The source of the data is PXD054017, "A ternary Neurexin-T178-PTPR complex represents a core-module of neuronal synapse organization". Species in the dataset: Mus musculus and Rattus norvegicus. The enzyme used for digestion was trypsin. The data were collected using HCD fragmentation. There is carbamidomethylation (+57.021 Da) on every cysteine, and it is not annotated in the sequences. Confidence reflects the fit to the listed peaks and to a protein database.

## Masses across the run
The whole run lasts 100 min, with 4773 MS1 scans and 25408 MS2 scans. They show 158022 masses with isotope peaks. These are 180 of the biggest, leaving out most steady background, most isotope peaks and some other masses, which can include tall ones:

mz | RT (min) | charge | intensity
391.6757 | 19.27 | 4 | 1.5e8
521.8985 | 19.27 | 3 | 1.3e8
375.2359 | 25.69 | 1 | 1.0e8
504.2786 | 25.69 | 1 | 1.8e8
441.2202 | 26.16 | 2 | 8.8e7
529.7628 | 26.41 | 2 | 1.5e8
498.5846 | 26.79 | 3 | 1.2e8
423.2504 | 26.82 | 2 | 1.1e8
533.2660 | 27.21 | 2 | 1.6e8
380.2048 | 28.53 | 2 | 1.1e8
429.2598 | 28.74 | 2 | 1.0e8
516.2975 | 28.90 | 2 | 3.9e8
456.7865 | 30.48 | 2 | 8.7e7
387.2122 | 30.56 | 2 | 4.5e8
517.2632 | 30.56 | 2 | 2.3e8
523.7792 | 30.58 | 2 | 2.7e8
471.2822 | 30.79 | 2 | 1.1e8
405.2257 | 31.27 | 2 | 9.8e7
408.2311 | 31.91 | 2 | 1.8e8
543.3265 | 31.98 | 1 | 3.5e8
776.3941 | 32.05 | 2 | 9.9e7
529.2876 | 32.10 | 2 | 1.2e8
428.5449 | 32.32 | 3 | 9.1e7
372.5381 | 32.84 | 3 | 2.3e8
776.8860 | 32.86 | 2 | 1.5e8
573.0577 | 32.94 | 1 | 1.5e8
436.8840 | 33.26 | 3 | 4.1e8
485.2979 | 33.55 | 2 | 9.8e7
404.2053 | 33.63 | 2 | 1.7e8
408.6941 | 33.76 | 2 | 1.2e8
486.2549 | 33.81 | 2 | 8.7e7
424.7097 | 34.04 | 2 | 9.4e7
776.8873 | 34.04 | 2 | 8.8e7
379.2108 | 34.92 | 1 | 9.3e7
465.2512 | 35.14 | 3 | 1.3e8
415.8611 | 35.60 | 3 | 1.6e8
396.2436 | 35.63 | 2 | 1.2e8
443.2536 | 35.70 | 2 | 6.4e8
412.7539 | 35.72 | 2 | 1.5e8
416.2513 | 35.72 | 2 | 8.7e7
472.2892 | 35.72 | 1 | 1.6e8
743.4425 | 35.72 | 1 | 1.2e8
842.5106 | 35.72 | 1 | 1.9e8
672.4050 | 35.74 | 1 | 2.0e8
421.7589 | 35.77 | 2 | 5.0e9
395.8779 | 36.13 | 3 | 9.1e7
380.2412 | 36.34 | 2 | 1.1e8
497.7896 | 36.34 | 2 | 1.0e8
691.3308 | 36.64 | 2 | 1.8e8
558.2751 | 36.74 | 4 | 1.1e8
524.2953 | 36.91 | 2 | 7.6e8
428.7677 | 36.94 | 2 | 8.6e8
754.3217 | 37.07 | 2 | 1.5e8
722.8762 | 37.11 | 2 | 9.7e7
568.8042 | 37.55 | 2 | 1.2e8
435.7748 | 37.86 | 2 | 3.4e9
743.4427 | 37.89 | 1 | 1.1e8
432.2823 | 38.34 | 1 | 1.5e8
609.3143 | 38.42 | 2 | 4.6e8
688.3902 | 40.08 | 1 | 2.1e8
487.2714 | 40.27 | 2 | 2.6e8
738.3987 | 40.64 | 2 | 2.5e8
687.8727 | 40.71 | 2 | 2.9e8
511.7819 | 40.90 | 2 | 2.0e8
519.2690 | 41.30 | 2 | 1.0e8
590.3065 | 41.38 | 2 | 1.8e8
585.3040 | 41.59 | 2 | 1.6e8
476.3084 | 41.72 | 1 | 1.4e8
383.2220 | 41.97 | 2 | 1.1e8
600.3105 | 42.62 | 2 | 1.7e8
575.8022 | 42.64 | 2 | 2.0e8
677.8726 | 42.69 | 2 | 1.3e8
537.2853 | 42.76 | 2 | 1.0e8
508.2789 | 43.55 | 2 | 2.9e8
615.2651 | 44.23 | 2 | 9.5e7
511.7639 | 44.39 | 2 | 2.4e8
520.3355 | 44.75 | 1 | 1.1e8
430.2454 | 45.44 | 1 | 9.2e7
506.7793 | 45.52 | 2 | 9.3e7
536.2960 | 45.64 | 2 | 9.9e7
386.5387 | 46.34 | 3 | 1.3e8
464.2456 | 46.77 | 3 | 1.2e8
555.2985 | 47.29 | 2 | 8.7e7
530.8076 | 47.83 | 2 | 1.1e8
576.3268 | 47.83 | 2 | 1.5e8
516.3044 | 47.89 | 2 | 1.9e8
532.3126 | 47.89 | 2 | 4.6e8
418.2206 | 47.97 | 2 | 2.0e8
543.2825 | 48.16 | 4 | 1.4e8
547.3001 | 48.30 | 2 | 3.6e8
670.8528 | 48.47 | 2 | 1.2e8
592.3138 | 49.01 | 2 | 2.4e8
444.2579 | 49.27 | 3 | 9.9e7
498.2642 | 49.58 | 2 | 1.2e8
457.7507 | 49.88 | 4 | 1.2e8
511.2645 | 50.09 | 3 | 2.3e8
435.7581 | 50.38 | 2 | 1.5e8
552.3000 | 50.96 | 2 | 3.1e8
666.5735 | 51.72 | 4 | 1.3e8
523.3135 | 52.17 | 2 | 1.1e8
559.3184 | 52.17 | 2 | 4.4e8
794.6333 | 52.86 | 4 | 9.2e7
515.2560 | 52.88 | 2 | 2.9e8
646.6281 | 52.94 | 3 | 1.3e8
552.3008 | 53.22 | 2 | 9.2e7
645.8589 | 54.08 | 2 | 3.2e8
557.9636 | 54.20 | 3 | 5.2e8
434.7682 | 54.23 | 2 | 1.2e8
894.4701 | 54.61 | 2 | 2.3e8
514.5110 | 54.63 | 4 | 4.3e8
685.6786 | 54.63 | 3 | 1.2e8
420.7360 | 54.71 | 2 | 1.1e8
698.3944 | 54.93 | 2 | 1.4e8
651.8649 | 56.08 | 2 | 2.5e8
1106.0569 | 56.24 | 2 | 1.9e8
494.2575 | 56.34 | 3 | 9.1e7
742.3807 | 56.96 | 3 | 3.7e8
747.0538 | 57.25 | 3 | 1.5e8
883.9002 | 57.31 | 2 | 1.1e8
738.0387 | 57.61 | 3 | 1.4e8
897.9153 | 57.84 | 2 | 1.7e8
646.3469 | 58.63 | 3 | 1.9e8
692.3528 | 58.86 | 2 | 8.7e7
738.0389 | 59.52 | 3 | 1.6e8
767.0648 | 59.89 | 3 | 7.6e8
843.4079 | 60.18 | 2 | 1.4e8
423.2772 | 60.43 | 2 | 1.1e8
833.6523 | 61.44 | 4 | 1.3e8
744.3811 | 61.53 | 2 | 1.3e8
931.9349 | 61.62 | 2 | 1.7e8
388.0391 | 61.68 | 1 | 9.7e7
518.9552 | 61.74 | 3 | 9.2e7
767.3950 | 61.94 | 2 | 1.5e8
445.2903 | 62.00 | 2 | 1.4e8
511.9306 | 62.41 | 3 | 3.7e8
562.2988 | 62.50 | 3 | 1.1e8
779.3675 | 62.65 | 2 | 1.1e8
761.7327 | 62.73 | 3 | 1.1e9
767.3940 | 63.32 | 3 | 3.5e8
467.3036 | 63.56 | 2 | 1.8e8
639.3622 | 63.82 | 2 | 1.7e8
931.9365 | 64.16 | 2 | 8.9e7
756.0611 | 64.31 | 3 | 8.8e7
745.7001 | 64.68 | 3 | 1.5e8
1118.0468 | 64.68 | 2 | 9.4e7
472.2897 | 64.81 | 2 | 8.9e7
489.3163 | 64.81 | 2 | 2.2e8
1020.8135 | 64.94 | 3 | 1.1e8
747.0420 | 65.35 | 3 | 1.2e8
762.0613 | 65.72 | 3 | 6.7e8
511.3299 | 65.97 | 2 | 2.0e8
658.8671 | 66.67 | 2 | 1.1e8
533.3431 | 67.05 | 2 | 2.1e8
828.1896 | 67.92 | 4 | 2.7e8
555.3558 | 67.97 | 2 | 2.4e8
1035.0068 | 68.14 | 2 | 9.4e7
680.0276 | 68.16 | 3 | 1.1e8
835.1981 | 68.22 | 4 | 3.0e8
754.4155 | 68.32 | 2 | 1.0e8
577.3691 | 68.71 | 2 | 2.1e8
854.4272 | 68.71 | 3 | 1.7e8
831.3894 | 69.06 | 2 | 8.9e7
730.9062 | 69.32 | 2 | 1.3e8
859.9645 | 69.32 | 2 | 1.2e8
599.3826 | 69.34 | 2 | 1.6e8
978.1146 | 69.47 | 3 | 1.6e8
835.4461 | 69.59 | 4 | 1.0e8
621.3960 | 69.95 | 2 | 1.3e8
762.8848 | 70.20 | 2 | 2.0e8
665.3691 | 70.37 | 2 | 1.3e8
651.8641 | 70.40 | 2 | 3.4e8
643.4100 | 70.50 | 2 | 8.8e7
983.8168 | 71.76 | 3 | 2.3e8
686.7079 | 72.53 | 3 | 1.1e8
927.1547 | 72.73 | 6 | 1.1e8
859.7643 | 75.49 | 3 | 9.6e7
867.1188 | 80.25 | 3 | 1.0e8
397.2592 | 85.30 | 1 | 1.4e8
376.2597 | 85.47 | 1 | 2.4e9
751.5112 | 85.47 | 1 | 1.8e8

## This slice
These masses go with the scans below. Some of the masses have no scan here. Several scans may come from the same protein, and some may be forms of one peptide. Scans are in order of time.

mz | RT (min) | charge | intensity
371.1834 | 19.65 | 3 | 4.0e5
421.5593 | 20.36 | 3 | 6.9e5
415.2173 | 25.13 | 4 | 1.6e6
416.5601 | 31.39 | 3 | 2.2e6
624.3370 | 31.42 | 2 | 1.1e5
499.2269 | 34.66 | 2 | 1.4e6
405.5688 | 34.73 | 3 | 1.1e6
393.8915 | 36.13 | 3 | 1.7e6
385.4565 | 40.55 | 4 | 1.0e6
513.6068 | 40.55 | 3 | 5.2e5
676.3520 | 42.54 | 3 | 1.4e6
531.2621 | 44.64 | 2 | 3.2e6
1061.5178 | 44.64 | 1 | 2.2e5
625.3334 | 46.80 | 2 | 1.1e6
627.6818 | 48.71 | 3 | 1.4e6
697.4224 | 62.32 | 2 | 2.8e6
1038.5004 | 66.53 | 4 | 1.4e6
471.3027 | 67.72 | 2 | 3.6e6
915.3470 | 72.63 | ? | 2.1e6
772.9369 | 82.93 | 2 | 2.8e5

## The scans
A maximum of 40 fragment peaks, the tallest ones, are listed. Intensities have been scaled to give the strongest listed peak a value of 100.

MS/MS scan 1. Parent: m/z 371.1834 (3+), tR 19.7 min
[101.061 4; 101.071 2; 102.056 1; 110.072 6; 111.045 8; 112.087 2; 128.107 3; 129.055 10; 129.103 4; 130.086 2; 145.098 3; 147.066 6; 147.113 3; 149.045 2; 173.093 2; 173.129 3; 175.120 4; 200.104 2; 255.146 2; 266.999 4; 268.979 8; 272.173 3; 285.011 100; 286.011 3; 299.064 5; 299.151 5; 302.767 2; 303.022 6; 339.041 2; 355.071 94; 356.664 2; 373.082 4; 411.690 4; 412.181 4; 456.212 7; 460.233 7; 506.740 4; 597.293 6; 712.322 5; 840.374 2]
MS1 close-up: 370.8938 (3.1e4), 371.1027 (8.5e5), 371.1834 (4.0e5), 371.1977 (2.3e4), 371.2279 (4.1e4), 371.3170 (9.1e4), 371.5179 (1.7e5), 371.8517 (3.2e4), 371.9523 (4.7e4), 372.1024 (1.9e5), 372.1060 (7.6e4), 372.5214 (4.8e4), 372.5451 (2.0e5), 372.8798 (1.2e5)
Annotation:
  175.120 y1
  272.173 y2
  460.233 y4
  597.293 y5
  299.151 y5++
  712.322 y6
  356.664 y6++
  456.212 y8++
  506.740 y9++
  840.374 b8
  255.146 y2-NH3
  411.690 y7-H2O++
  412.181 b8-NH3++
  173.129 a2
  101.071 imm. Q
  110.072 imm. H
  112.087 imm. R-NH3
Likeliest peptide: VTAQDHGMPR
Confidence: 99%
From: Cadherin EGF LAG seven-pass G-type receptor 2 (Celsr2, Q9R0M0, Mus musculus)

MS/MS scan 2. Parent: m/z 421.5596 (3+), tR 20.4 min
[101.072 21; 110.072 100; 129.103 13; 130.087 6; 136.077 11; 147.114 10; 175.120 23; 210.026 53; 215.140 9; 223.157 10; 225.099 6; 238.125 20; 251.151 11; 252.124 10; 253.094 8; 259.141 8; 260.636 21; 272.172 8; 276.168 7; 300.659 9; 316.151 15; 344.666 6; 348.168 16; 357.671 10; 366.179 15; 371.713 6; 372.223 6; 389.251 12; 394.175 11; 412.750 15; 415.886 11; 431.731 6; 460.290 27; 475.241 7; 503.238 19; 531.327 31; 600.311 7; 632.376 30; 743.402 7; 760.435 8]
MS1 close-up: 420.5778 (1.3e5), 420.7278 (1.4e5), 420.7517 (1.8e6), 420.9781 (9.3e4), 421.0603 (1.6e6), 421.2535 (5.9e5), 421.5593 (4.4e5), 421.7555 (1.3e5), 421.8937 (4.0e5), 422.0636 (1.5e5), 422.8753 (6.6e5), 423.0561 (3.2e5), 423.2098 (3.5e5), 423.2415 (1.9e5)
Annotation:
  175.120 y1
  276.168 y2
  389.251 y3
  460.290 y4
  531.327 y5
  632.376 y6
  760.435 y7
  251.151 b2
  366.179 b3
  503.238 b4
  252.124 b4++
  316.151 b5++
  259.141 y2-NH3
  372.223 y3-NH3
  743.402 y7-NH3
  371.713 y7-H2O++
  348.168 b3-H2O
  357.671 b6-H2O++
  223.157 a2
  475.241 a4
  415.886 parent-NH3+++
  215.140 int(LT)
  225.099 int(DH-CO)
  253.094 int(DH)
  101.072 imm. Q
  110.072 imm. H
Likeliest peptide: HLDHQTAALTR
Confidence: 99%
From: Fractalkine (Cx3cl1, O55145, Rattus norvegicus)

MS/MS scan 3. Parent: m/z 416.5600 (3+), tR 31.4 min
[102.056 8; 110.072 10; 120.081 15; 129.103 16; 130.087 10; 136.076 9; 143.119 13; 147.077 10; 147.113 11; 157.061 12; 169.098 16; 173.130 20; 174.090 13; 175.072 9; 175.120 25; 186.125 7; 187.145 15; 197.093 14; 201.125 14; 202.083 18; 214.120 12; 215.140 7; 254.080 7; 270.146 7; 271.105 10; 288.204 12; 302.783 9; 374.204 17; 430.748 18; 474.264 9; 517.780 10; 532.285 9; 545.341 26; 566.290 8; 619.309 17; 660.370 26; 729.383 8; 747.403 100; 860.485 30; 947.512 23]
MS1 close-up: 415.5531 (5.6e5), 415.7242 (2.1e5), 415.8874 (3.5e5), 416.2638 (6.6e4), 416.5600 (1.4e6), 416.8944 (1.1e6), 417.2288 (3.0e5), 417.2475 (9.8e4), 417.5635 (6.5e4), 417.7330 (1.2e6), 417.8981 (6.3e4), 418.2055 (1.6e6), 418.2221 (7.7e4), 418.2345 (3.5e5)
Annotation:
  147.113 y1
  545.341 y4
  660.370 y5
  747.403 y6
  374.204 y6++
  860.485 y7
  430.748 y7++
  947.512 y8
  474.264 y8++
  517.780 y9++
  214.120 b2
  129.103 y1-H2O
  130.087 y1-NH3
  566.290 y10-NH3++
  197.093 b2-NH3
  186.125 a2
  147.077 int(SS-CO)
  157.061 int(SS-H2O)
  173.130 int(SL-CO)
  174.090 int(NS-CO)
  175.072 int(SS)
  201.125 int(SL)
  202.083 int(NS)
  102.056 imm. E
Likeliest peptide: VNSSLSDELRK
Confidence: 99%
From: ARF GTPase-activating protein GIT1 (Git1, Q9Z272, Rattus norvegicus)

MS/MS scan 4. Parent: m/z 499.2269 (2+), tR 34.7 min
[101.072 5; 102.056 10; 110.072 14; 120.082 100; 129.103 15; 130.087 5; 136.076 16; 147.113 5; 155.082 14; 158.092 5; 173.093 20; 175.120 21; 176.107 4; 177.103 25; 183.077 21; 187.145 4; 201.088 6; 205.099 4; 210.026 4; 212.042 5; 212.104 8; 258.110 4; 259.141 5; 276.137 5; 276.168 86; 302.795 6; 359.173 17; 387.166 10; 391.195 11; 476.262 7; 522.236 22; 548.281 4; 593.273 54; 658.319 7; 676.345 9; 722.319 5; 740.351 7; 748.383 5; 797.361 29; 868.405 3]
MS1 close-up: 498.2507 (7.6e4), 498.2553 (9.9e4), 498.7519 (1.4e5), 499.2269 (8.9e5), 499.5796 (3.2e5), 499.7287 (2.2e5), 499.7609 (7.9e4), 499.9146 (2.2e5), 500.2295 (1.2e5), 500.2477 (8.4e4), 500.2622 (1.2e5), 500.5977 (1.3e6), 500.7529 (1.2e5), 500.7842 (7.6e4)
Annotation:
  175.120 y1
  276.168 y2
  391.195 y3
  522.236 y4
  593.273 y5
  797.361 y7
  868.405 y8
  201.088 b2
  258.110 b3
  158.092 y1-NH3
  259.141 y2-NH3
  183.077 b2-H2O
  387.166 b4-H2O
  102.056 a1
  173.093 a2
  177.103 int(GF-CO)
  205.099 int(GF)
  276.137 int(AGF)
  120.082 imm. F
Likeliest peptide: EAGFAMDTR
Confidence: 99%
From: Protocadherin-19 (Pcdh19, A0A0G2K8I5, Rattus norvegicus)

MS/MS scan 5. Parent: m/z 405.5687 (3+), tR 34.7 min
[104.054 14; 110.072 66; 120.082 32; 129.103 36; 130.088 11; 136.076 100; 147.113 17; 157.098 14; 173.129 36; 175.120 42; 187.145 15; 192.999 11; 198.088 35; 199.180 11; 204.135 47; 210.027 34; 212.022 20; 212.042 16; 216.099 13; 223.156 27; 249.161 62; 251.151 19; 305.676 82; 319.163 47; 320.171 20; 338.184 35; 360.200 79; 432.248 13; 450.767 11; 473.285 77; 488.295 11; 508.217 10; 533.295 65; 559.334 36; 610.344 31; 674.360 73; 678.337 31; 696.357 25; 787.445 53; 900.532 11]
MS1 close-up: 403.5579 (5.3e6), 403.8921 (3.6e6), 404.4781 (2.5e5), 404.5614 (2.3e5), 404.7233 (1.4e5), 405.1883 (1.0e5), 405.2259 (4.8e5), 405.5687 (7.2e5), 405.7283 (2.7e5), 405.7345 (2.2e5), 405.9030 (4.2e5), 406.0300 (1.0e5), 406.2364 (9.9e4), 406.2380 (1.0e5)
Annotation:
  175.120 y1
  488.295 y4
  559.334 y5
  674.360 y6
  787.445 y7
  900.532 y8
  450.767 y8++
  157.098 b2
  129.103 a2
  198.088 int(GSA-H2O)
  216.099 int(GSA)
Likeliest peptide: VGSALLDAANKR
Confidence: 99%
From: Cadherin EGF LAG seven-pass G-type receptor 2 (Celsr2, Q9R0M0, Mus musculus)

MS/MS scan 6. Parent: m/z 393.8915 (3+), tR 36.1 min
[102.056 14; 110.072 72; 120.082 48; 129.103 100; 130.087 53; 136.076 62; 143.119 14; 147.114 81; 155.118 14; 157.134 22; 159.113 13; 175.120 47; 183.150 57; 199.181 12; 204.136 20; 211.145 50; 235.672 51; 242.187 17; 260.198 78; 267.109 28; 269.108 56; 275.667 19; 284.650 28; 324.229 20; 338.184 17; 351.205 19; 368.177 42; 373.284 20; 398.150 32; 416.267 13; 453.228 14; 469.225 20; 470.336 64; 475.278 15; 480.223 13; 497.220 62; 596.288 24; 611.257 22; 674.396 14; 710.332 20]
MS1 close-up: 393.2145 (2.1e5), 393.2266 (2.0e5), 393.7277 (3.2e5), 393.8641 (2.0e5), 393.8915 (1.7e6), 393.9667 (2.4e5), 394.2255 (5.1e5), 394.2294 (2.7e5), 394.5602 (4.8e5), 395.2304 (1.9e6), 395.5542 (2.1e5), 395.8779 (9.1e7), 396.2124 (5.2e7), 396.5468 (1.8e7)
Annotation:
  147.114 y1
  260.198 y2
  373.284 y3
  470.336 y4
  235.672 y4++
  475.278 y8++
  368.177 b3
  497.220 b4
  596.288 b5
  710.332 b6
  129.103 y1-H2O
  130.087 y1-NH3
  242.187 y2-H2O
  469.225 a4
  183.150 int(PI-CO)
  211.145 int(PI)
  267.109 int(HE)
  269.108 int(MH)
  324.229 int(PIL)
  398.150 int(MHE)
  480.223 int(HEVN)
  102.056 imm. E
  110.072 imm. H
Likeliest peptide: VMHEVNPILK
Confidence: 99%
From: Protocadherin-19 (Pcdh19, A0A0G2K8I5, Rattus norvegicus)

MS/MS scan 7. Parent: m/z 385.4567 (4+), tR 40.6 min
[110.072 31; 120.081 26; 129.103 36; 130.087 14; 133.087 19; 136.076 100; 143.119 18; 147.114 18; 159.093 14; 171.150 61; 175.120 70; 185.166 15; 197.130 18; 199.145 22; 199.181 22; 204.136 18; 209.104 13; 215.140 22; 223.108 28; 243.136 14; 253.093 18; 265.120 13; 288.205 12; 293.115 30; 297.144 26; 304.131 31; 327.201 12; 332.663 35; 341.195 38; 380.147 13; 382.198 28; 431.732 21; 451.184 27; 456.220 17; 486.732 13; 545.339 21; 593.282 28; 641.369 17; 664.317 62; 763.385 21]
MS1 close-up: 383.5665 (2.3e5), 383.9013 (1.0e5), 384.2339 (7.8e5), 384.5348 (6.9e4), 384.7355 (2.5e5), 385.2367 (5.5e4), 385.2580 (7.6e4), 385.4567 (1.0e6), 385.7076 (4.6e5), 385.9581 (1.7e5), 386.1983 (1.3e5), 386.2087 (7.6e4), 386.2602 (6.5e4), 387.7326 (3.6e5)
Annotation:
  147.114 y1
  204.136 y2
  341.195 y3
  456.220 y4
  593.282 y5
  297.144 y5++
  664.317 y6
  332.663 y6++
  763.385 y7
  382.198 y7++
  431.732 y8++
  451.184 b4
  129.103 y1-H2O
  130.087 y1-NH3
  304.131 b3-H2O
  171.150 int(VV-CO)
  199.145 int(VV)
  209.104 int(AH)
  215.140 int(EL-CO)
  243.136 int(EL)
  253.093 int(HD)
  265.120 int(YE-CO)
  293.115 int(YE)
  380.147 int(SYE)
  110.072 imm. H
  136.076 imm. Y
Likeliest peptide: ASYELIVVAHDHGK
Confidence: 99%
From: Protocadherin-19 (Pcdh19, A0A0G2K8I5, Rattus norvegicus)

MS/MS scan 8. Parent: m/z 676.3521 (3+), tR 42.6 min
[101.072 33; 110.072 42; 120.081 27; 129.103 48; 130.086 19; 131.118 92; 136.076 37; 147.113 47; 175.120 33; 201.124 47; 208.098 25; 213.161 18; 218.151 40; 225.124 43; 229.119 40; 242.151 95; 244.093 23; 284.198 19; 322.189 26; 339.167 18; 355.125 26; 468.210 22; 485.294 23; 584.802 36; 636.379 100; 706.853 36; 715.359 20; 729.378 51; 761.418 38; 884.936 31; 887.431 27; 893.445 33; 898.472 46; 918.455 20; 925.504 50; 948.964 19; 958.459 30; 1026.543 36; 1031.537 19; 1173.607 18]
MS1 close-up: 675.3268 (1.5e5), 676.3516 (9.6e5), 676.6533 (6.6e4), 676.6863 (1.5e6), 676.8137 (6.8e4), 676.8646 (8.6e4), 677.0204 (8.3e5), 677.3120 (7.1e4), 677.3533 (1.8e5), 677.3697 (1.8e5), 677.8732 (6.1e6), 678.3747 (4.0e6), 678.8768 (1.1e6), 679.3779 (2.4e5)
Annotation:
  147.113 y1
  218.151 y2
  761.418 y7
  898.472 y8
  1026.543 y9
  1173.607 y10
  715.359 y12++
  893.445 y15++
  242.151 b2
  129.103 y1-H2O
  130.086 y1-NH3
  201.124 y2-NH3
  706.853 y12-NH3++
  884.936 y15-NH3++
  948.964 y16-NH3++
  225.124 b2-NH3
  468.210 b4-NH3
  244.093 int(EN)
  101.072 imm. Q
  110.072 imm. H
  120.081 imm. F
Likeliest peptide: LQENLQQFQHSTNQLAK
Confidence: 99%
From: Syntaxin-12 (Stx12, G3V7P1, Rattus norvegicus)

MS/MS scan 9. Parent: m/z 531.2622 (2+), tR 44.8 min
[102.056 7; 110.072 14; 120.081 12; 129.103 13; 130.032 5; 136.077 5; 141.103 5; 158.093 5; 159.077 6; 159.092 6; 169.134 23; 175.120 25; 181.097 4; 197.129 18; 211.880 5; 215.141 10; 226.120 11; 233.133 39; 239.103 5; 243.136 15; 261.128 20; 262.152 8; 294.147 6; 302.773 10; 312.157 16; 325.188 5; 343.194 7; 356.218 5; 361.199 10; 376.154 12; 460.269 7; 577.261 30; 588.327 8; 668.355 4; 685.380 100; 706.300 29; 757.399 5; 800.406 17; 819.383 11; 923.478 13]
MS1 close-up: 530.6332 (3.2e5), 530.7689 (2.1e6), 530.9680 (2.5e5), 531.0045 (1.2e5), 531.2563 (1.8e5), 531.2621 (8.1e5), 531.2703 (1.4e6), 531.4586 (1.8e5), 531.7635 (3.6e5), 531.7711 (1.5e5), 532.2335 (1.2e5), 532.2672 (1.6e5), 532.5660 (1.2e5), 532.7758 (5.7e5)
Annotation:
  175.120 y1
  262.152 y2
  577.261 y5
  706.300 y6
  819.383 y7
  243.136 b2
  356.218 b3
  158.093 y1-NH3
  102.056 a1
  215.141 a2
Likeliest peptide: ELLEGEESR
Confidence: 99%
From: Keratin, type II cytoskeletal 1b (Krt77, Q6IG01, Rattus norvegicus) (or a close relative)
Looks chimeric with: M[Oxidation]LDPQVWR (2+), giving b2 261.128, y2 361.199, b3 376.154, y3 460.269, y4 588.327, y5 685.380, y6 800.406

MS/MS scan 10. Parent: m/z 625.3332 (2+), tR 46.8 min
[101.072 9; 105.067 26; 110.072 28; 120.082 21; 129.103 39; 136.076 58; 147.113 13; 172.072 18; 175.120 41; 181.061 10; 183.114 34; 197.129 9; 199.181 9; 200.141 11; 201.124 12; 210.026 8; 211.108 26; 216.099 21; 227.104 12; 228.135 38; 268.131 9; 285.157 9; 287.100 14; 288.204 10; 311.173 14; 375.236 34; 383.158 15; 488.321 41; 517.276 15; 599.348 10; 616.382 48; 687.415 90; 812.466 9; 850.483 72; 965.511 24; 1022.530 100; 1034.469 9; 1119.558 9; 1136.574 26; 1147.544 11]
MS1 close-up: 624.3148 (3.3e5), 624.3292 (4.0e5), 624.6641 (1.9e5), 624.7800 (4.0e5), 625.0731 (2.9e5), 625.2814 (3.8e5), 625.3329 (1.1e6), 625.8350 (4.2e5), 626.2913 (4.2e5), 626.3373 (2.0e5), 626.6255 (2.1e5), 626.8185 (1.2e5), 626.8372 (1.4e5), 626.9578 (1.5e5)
Annotation:
  175.120 y1
  288.204 y2
  375.236 y3
  488.321 y4
  616.382 y5
  687.415 y6
  850.483 y7
  965.511 y8
  1022.530 y9
  1136.574 y10
  228.135 b2
  285.157 b3
  599.348 y5-NH3
  1119.558 y10-NH3
  211.108 b2-NH3
  268.131 b3-NH3
  383.158 b4-NH3
  200.141 a2
  172.072 int(NG)
  183.114 int(LS-H2O)
  201.124 int(LS)
  287.100 int(NGD)
  101.072 imm. Q
  136.076 imm. Y
Likeliest peptide: LNGDYAQLSLR
Confidence: 99%
From: Cadherin-4 (Cdh4, P39038, Mus musculus)

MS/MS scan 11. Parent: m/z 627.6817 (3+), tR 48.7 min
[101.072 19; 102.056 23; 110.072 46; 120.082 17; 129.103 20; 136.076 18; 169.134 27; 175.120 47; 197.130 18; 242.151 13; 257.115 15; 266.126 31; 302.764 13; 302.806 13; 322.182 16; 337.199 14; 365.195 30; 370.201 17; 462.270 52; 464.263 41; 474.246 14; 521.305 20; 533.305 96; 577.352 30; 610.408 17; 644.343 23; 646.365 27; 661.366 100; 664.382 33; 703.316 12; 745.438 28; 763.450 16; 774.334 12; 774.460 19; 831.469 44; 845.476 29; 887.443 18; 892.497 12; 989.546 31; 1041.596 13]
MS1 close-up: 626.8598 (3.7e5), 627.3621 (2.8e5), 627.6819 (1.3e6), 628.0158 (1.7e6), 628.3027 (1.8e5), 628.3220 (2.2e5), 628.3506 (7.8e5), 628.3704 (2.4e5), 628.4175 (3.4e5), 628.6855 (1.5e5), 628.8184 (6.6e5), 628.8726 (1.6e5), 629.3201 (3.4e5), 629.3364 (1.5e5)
Annotation:
  175.120 y1
  462.270 y4
  533.305 y5
  661.366 y6
  774.460 y7
  831.469 y8
  989.546 y10
  266.126 b3
  365.195 b4
  464.263 b5
  577.352 b6
  664.382 b7
  763.450 b8
  892.497 b9
  644.343 y6-NH3
  322.182 y6-H2O++
  646.365 b7-H2O
  745.438 b8-H2O
  101.072 a2
  337.199 a4
  242.151 int(LQ)
  102.056 imm. E
  110.072 imm. H
Likeliest peptide: AGHVVLSVEGTGLQASSLR
Confidence: 99%
From: Cadherin EGF LAG seven-pass G-type receptor 2 (Celsr2, Q9R0M0, Mus musculus)

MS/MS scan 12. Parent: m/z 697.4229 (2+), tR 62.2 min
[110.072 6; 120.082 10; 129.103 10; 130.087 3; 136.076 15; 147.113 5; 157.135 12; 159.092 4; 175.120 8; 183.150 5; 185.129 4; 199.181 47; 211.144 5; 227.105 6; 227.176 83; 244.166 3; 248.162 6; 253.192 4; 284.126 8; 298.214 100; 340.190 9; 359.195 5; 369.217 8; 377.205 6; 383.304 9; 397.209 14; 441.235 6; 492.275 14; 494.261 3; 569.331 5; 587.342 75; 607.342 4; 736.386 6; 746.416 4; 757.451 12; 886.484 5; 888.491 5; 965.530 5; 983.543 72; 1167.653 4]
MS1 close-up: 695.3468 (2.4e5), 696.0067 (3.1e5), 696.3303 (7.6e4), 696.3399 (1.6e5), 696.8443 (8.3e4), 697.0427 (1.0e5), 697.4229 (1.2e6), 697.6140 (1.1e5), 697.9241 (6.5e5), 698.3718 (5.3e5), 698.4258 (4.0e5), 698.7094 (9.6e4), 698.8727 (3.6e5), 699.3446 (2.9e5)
Annotation:
  147.113 y1
  248.162 y2
  377.205 y3
  587.342 y5
  757.451 y7
  886.484 y8
  983.543 y9
  492.275 y9++
  227.176 b2
  298.214 b3
  129.103 y1-H2O
  130.087 y1-NH3
  359.195 y3-H2O
  569.331 y5-H2O
  965.530 y9-H2O
  199.181 a2
  157.135 int(IA-CO)
  183.150 int(IP-CO)
  185.129 int(IA)
  211.144 int(IP)
  227.105 int(PE)
  284.126 int(PEG)
  340.190 int(IPE)
  397.209 int(IPEG)
  441.235 int(PIET)
  494.261 int(PEGIP)
Likeliest peptide: LIAIPEGIPIETK
Confidence: 70%
Alternatives: LLAIPEGIPIETK, 25%
From: Leucine-rich repeat and immunoglobulin-like domain-containing nogo receptor-interacting protein 2 (Lingo2, Q3URE9, Mus musculus)

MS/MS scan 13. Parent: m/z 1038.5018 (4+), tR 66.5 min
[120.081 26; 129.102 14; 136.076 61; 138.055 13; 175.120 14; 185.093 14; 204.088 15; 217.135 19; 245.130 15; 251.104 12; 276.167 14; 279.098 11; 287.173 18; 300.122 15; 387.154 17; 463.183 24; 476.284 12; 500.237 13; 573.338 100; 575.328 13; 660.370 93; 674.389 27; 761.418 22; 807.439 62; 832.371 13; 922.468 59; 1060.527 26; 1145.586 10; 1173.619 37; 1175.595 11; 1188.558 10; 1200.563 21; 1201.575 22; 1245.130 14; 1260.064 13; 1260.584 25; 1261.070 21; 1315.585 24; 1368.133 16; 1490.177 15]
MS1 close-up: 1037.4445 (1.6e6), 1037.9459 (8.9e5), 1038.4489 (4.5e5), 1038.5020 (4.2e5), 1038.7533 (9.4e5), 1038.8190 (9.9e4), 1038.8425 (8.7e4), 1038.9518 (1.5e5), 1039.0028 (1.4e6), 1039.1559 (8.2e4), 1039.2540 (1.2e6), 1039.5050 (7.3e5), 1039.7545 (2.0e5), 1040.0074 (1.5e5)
Annotation:
  175.120 y1
  276.167 y2
  476.284 y4
  573.338 y5
  287.173 y5++
  660.370 y6
  807.439 y7
  922.468 y8
  1200.563 y10
  1315.585 y11
  1260.064 y23++
  674.389 b6
  761.418 b7
  1060.527 b10
  1173.619 b11
  1245.130 b24++
  185.093 int(SP)
  217.135 int(PF-CO)
  245.130 int(PF)
  251.104 int(SY)
  279.098 int(YD)
  300.122 int(PSD)
  387.154 int(SPSD)
  463.183 int(PSYD)
  120.081 imm. F
  136.076 imm. Y
  1201.575 y10 M+1
Likeliest peptide: VKEFGISPSDIPFSQGSGSRPDLSPSYDYDDFSPSITR
Confidence: 90%
From: Kinesin-like protein (rCG_44775, A6I5I0, Rattus norvegicus)

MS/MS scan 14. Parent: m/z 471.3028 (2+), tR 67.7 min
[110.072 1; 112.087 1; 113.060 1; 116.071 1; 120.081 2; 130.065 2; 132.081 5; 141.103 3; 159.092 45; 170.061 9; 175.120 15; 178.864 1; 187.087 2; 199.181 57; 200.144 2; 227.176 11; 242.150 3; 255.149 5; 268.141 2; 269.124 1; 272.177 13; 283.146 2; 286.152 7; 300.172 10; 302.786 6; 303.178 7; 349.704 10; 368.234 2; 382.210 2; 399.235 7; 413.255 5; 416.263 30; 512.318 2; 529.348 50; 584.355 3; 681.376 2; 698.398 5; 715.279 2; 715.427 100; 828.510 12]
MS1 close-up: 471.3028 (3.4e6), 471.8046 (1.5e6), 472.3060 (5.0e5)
Annotation:
  175.120 y1
  303.178 y2
  416.263 y3
  529.348 y4
  715.427 y5
  828.510 y6
  227.176 b2
  413.255 b3
  286.152 y2-NH3
  399.235 y3-NH3
  512.318 y4-NH3
  698.398 y5-NH3
  349.704 y5-NH3++
  199.181 a2
  242.150 int(LQ)
  272.177 int(LW-CO)
  300.172 int(LW)
  112.087 imm. R-NH3
  159.092 imm. W
Likeliest peptide: LLWLLQR
Confidence: 99%
From: Leucine-rich repeat and immunoglobulin-like domain-containing nogo receptor-interacting protein 2 (Lingo2, Q3URE9, Mus musculus)

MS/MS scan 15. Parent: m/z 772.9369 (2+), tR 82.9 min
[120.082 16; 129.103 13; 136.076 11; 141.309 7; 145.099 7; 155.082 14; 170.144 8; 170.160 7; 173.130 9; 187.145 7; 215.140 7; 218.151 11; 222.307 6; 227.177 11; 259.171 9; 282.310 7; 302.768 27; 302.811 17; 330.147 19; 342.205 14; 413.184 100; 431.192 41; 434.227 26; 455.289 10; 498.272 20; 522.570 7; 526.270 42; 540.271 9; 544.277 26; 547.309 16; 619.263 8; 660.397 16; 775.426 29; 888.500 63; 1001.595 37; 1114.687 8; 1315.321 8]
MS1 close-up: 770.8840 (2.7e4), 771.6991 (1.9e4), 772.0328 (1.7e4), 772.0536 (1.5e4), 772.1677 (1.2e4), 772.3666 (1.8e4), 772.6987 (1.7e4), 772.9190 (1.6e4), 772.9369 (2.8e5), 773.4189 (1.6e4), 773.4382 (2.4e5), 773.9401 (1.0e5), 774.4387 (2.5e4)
Annotation:
  218.151 y2
  434.227 y4
  547.309 y5
  660.397 y6
  775.426 y7
  888.500 y8
  1001.595 y9
  1114.687 y10
  330.147 b3
  431.192 b4
  544.277 b5
  129.103 y1-H2O
  413.184 b4-H2O
  526.270 b5-H2O
  187.145 int(TL-CO)
  215.140 int(TL)
  227.177 int(LI)
  342.205 int(IID)
  455.289 int(LIID)
  120.082 imm. F
Likeliest peptide: [Glu->pyro-Glu]-EFATLIIDILSEAK
Confidence: 75%
Alternatives: none of these, 25%
From: ARF GTPase-activating protein GIT1 (Git1, Q9Z272, Rattus norvegicus), if the peptide is right

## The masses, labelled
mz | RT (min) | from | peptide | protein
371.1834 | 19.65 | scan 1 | VTAQDHGMPR | Celsr2
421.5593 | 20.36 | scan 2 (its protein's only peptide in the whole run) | HLDHQTAALTR | Cx3cl1 (rests on one peptide)
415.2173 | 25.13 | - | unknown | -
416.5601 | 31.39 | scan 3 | VNSSLSDELRK | Git1
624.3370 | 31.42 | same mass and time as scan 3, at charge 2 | VNSSLSDELRK | Git1
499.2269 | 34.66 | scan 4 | EAGFAMDTR | Pcdh19
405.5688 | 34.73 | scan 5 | VGSALLDAANKR | Celsr2
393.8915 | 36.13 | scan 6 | VMHEVNPILK | Pcdh19
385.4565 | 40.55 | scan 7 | ASYELIVVAHDHGK | Pcdh19
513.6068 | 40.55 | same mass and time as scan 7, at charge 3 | ASYELIVVAHDHGK | Pcdh19
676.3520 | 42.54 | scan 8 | LQENLQQFQHSTNQLAK | Stx12
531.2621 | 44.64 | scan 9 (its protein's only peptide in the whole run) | ELLEGEESR | Krt77 (or a close relative) (rests on one peptide)
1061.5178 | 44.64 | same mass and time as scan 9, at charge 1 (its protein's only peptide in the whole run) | ELLEGEESR | Krt77 (or a close relative) (rests on one peptide)
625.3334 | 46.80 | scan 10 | LNGDYAQLSLR | Cdh4
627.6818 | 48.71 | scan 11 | AGHVVLSVEGTGLQASSLR | Celsr2
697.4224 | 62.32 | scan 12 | LIAIPEGIPIETK (I or L uncertain) | Lingo2
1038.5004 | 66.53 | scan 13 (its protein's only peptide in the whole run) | VKEFGISPSDIPFSQGSGSRPDLSPSYDYDDFSPSITR | Kinesin-like protein (A6I5I0) (rests on one peptide)
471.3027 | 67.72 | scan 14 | LLWLLQR | Lingo2
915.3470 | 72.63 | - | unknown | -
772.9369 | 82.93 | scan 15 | [Glu->pyro-Glu]-EFATLIIDILSEAK (uncertain) | Git1, if the peptide is right

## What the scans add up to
- Scans 1, 5 and 11: 3 peptides of Cadherin EGF LAG seven-pass G-type receptor 2 (Celsr2, Q9R0M0, Mus musculus). These scans cover residues 259-268, 1670-1688 and 2111-2122 of its 2919 residues.
- Scans 4, 6 and 7: 3 peptides of Protocadherin-19 (Pcdh19, A0A0G2K8I5, Rattus norvegicus). These scans cover residues 48-56, 636-649 and 1118-1127 of its 1145 residues.
- Scans 12 and 14: 2 peptides of Leucine-rich repeat and immunoglobulin-like domain-containing nogo receptor-interacting protein 2 (Lingo2, Q3URE9, Mus musculus). These scans cover residues 48-60 and 363-369 of its 606 residues.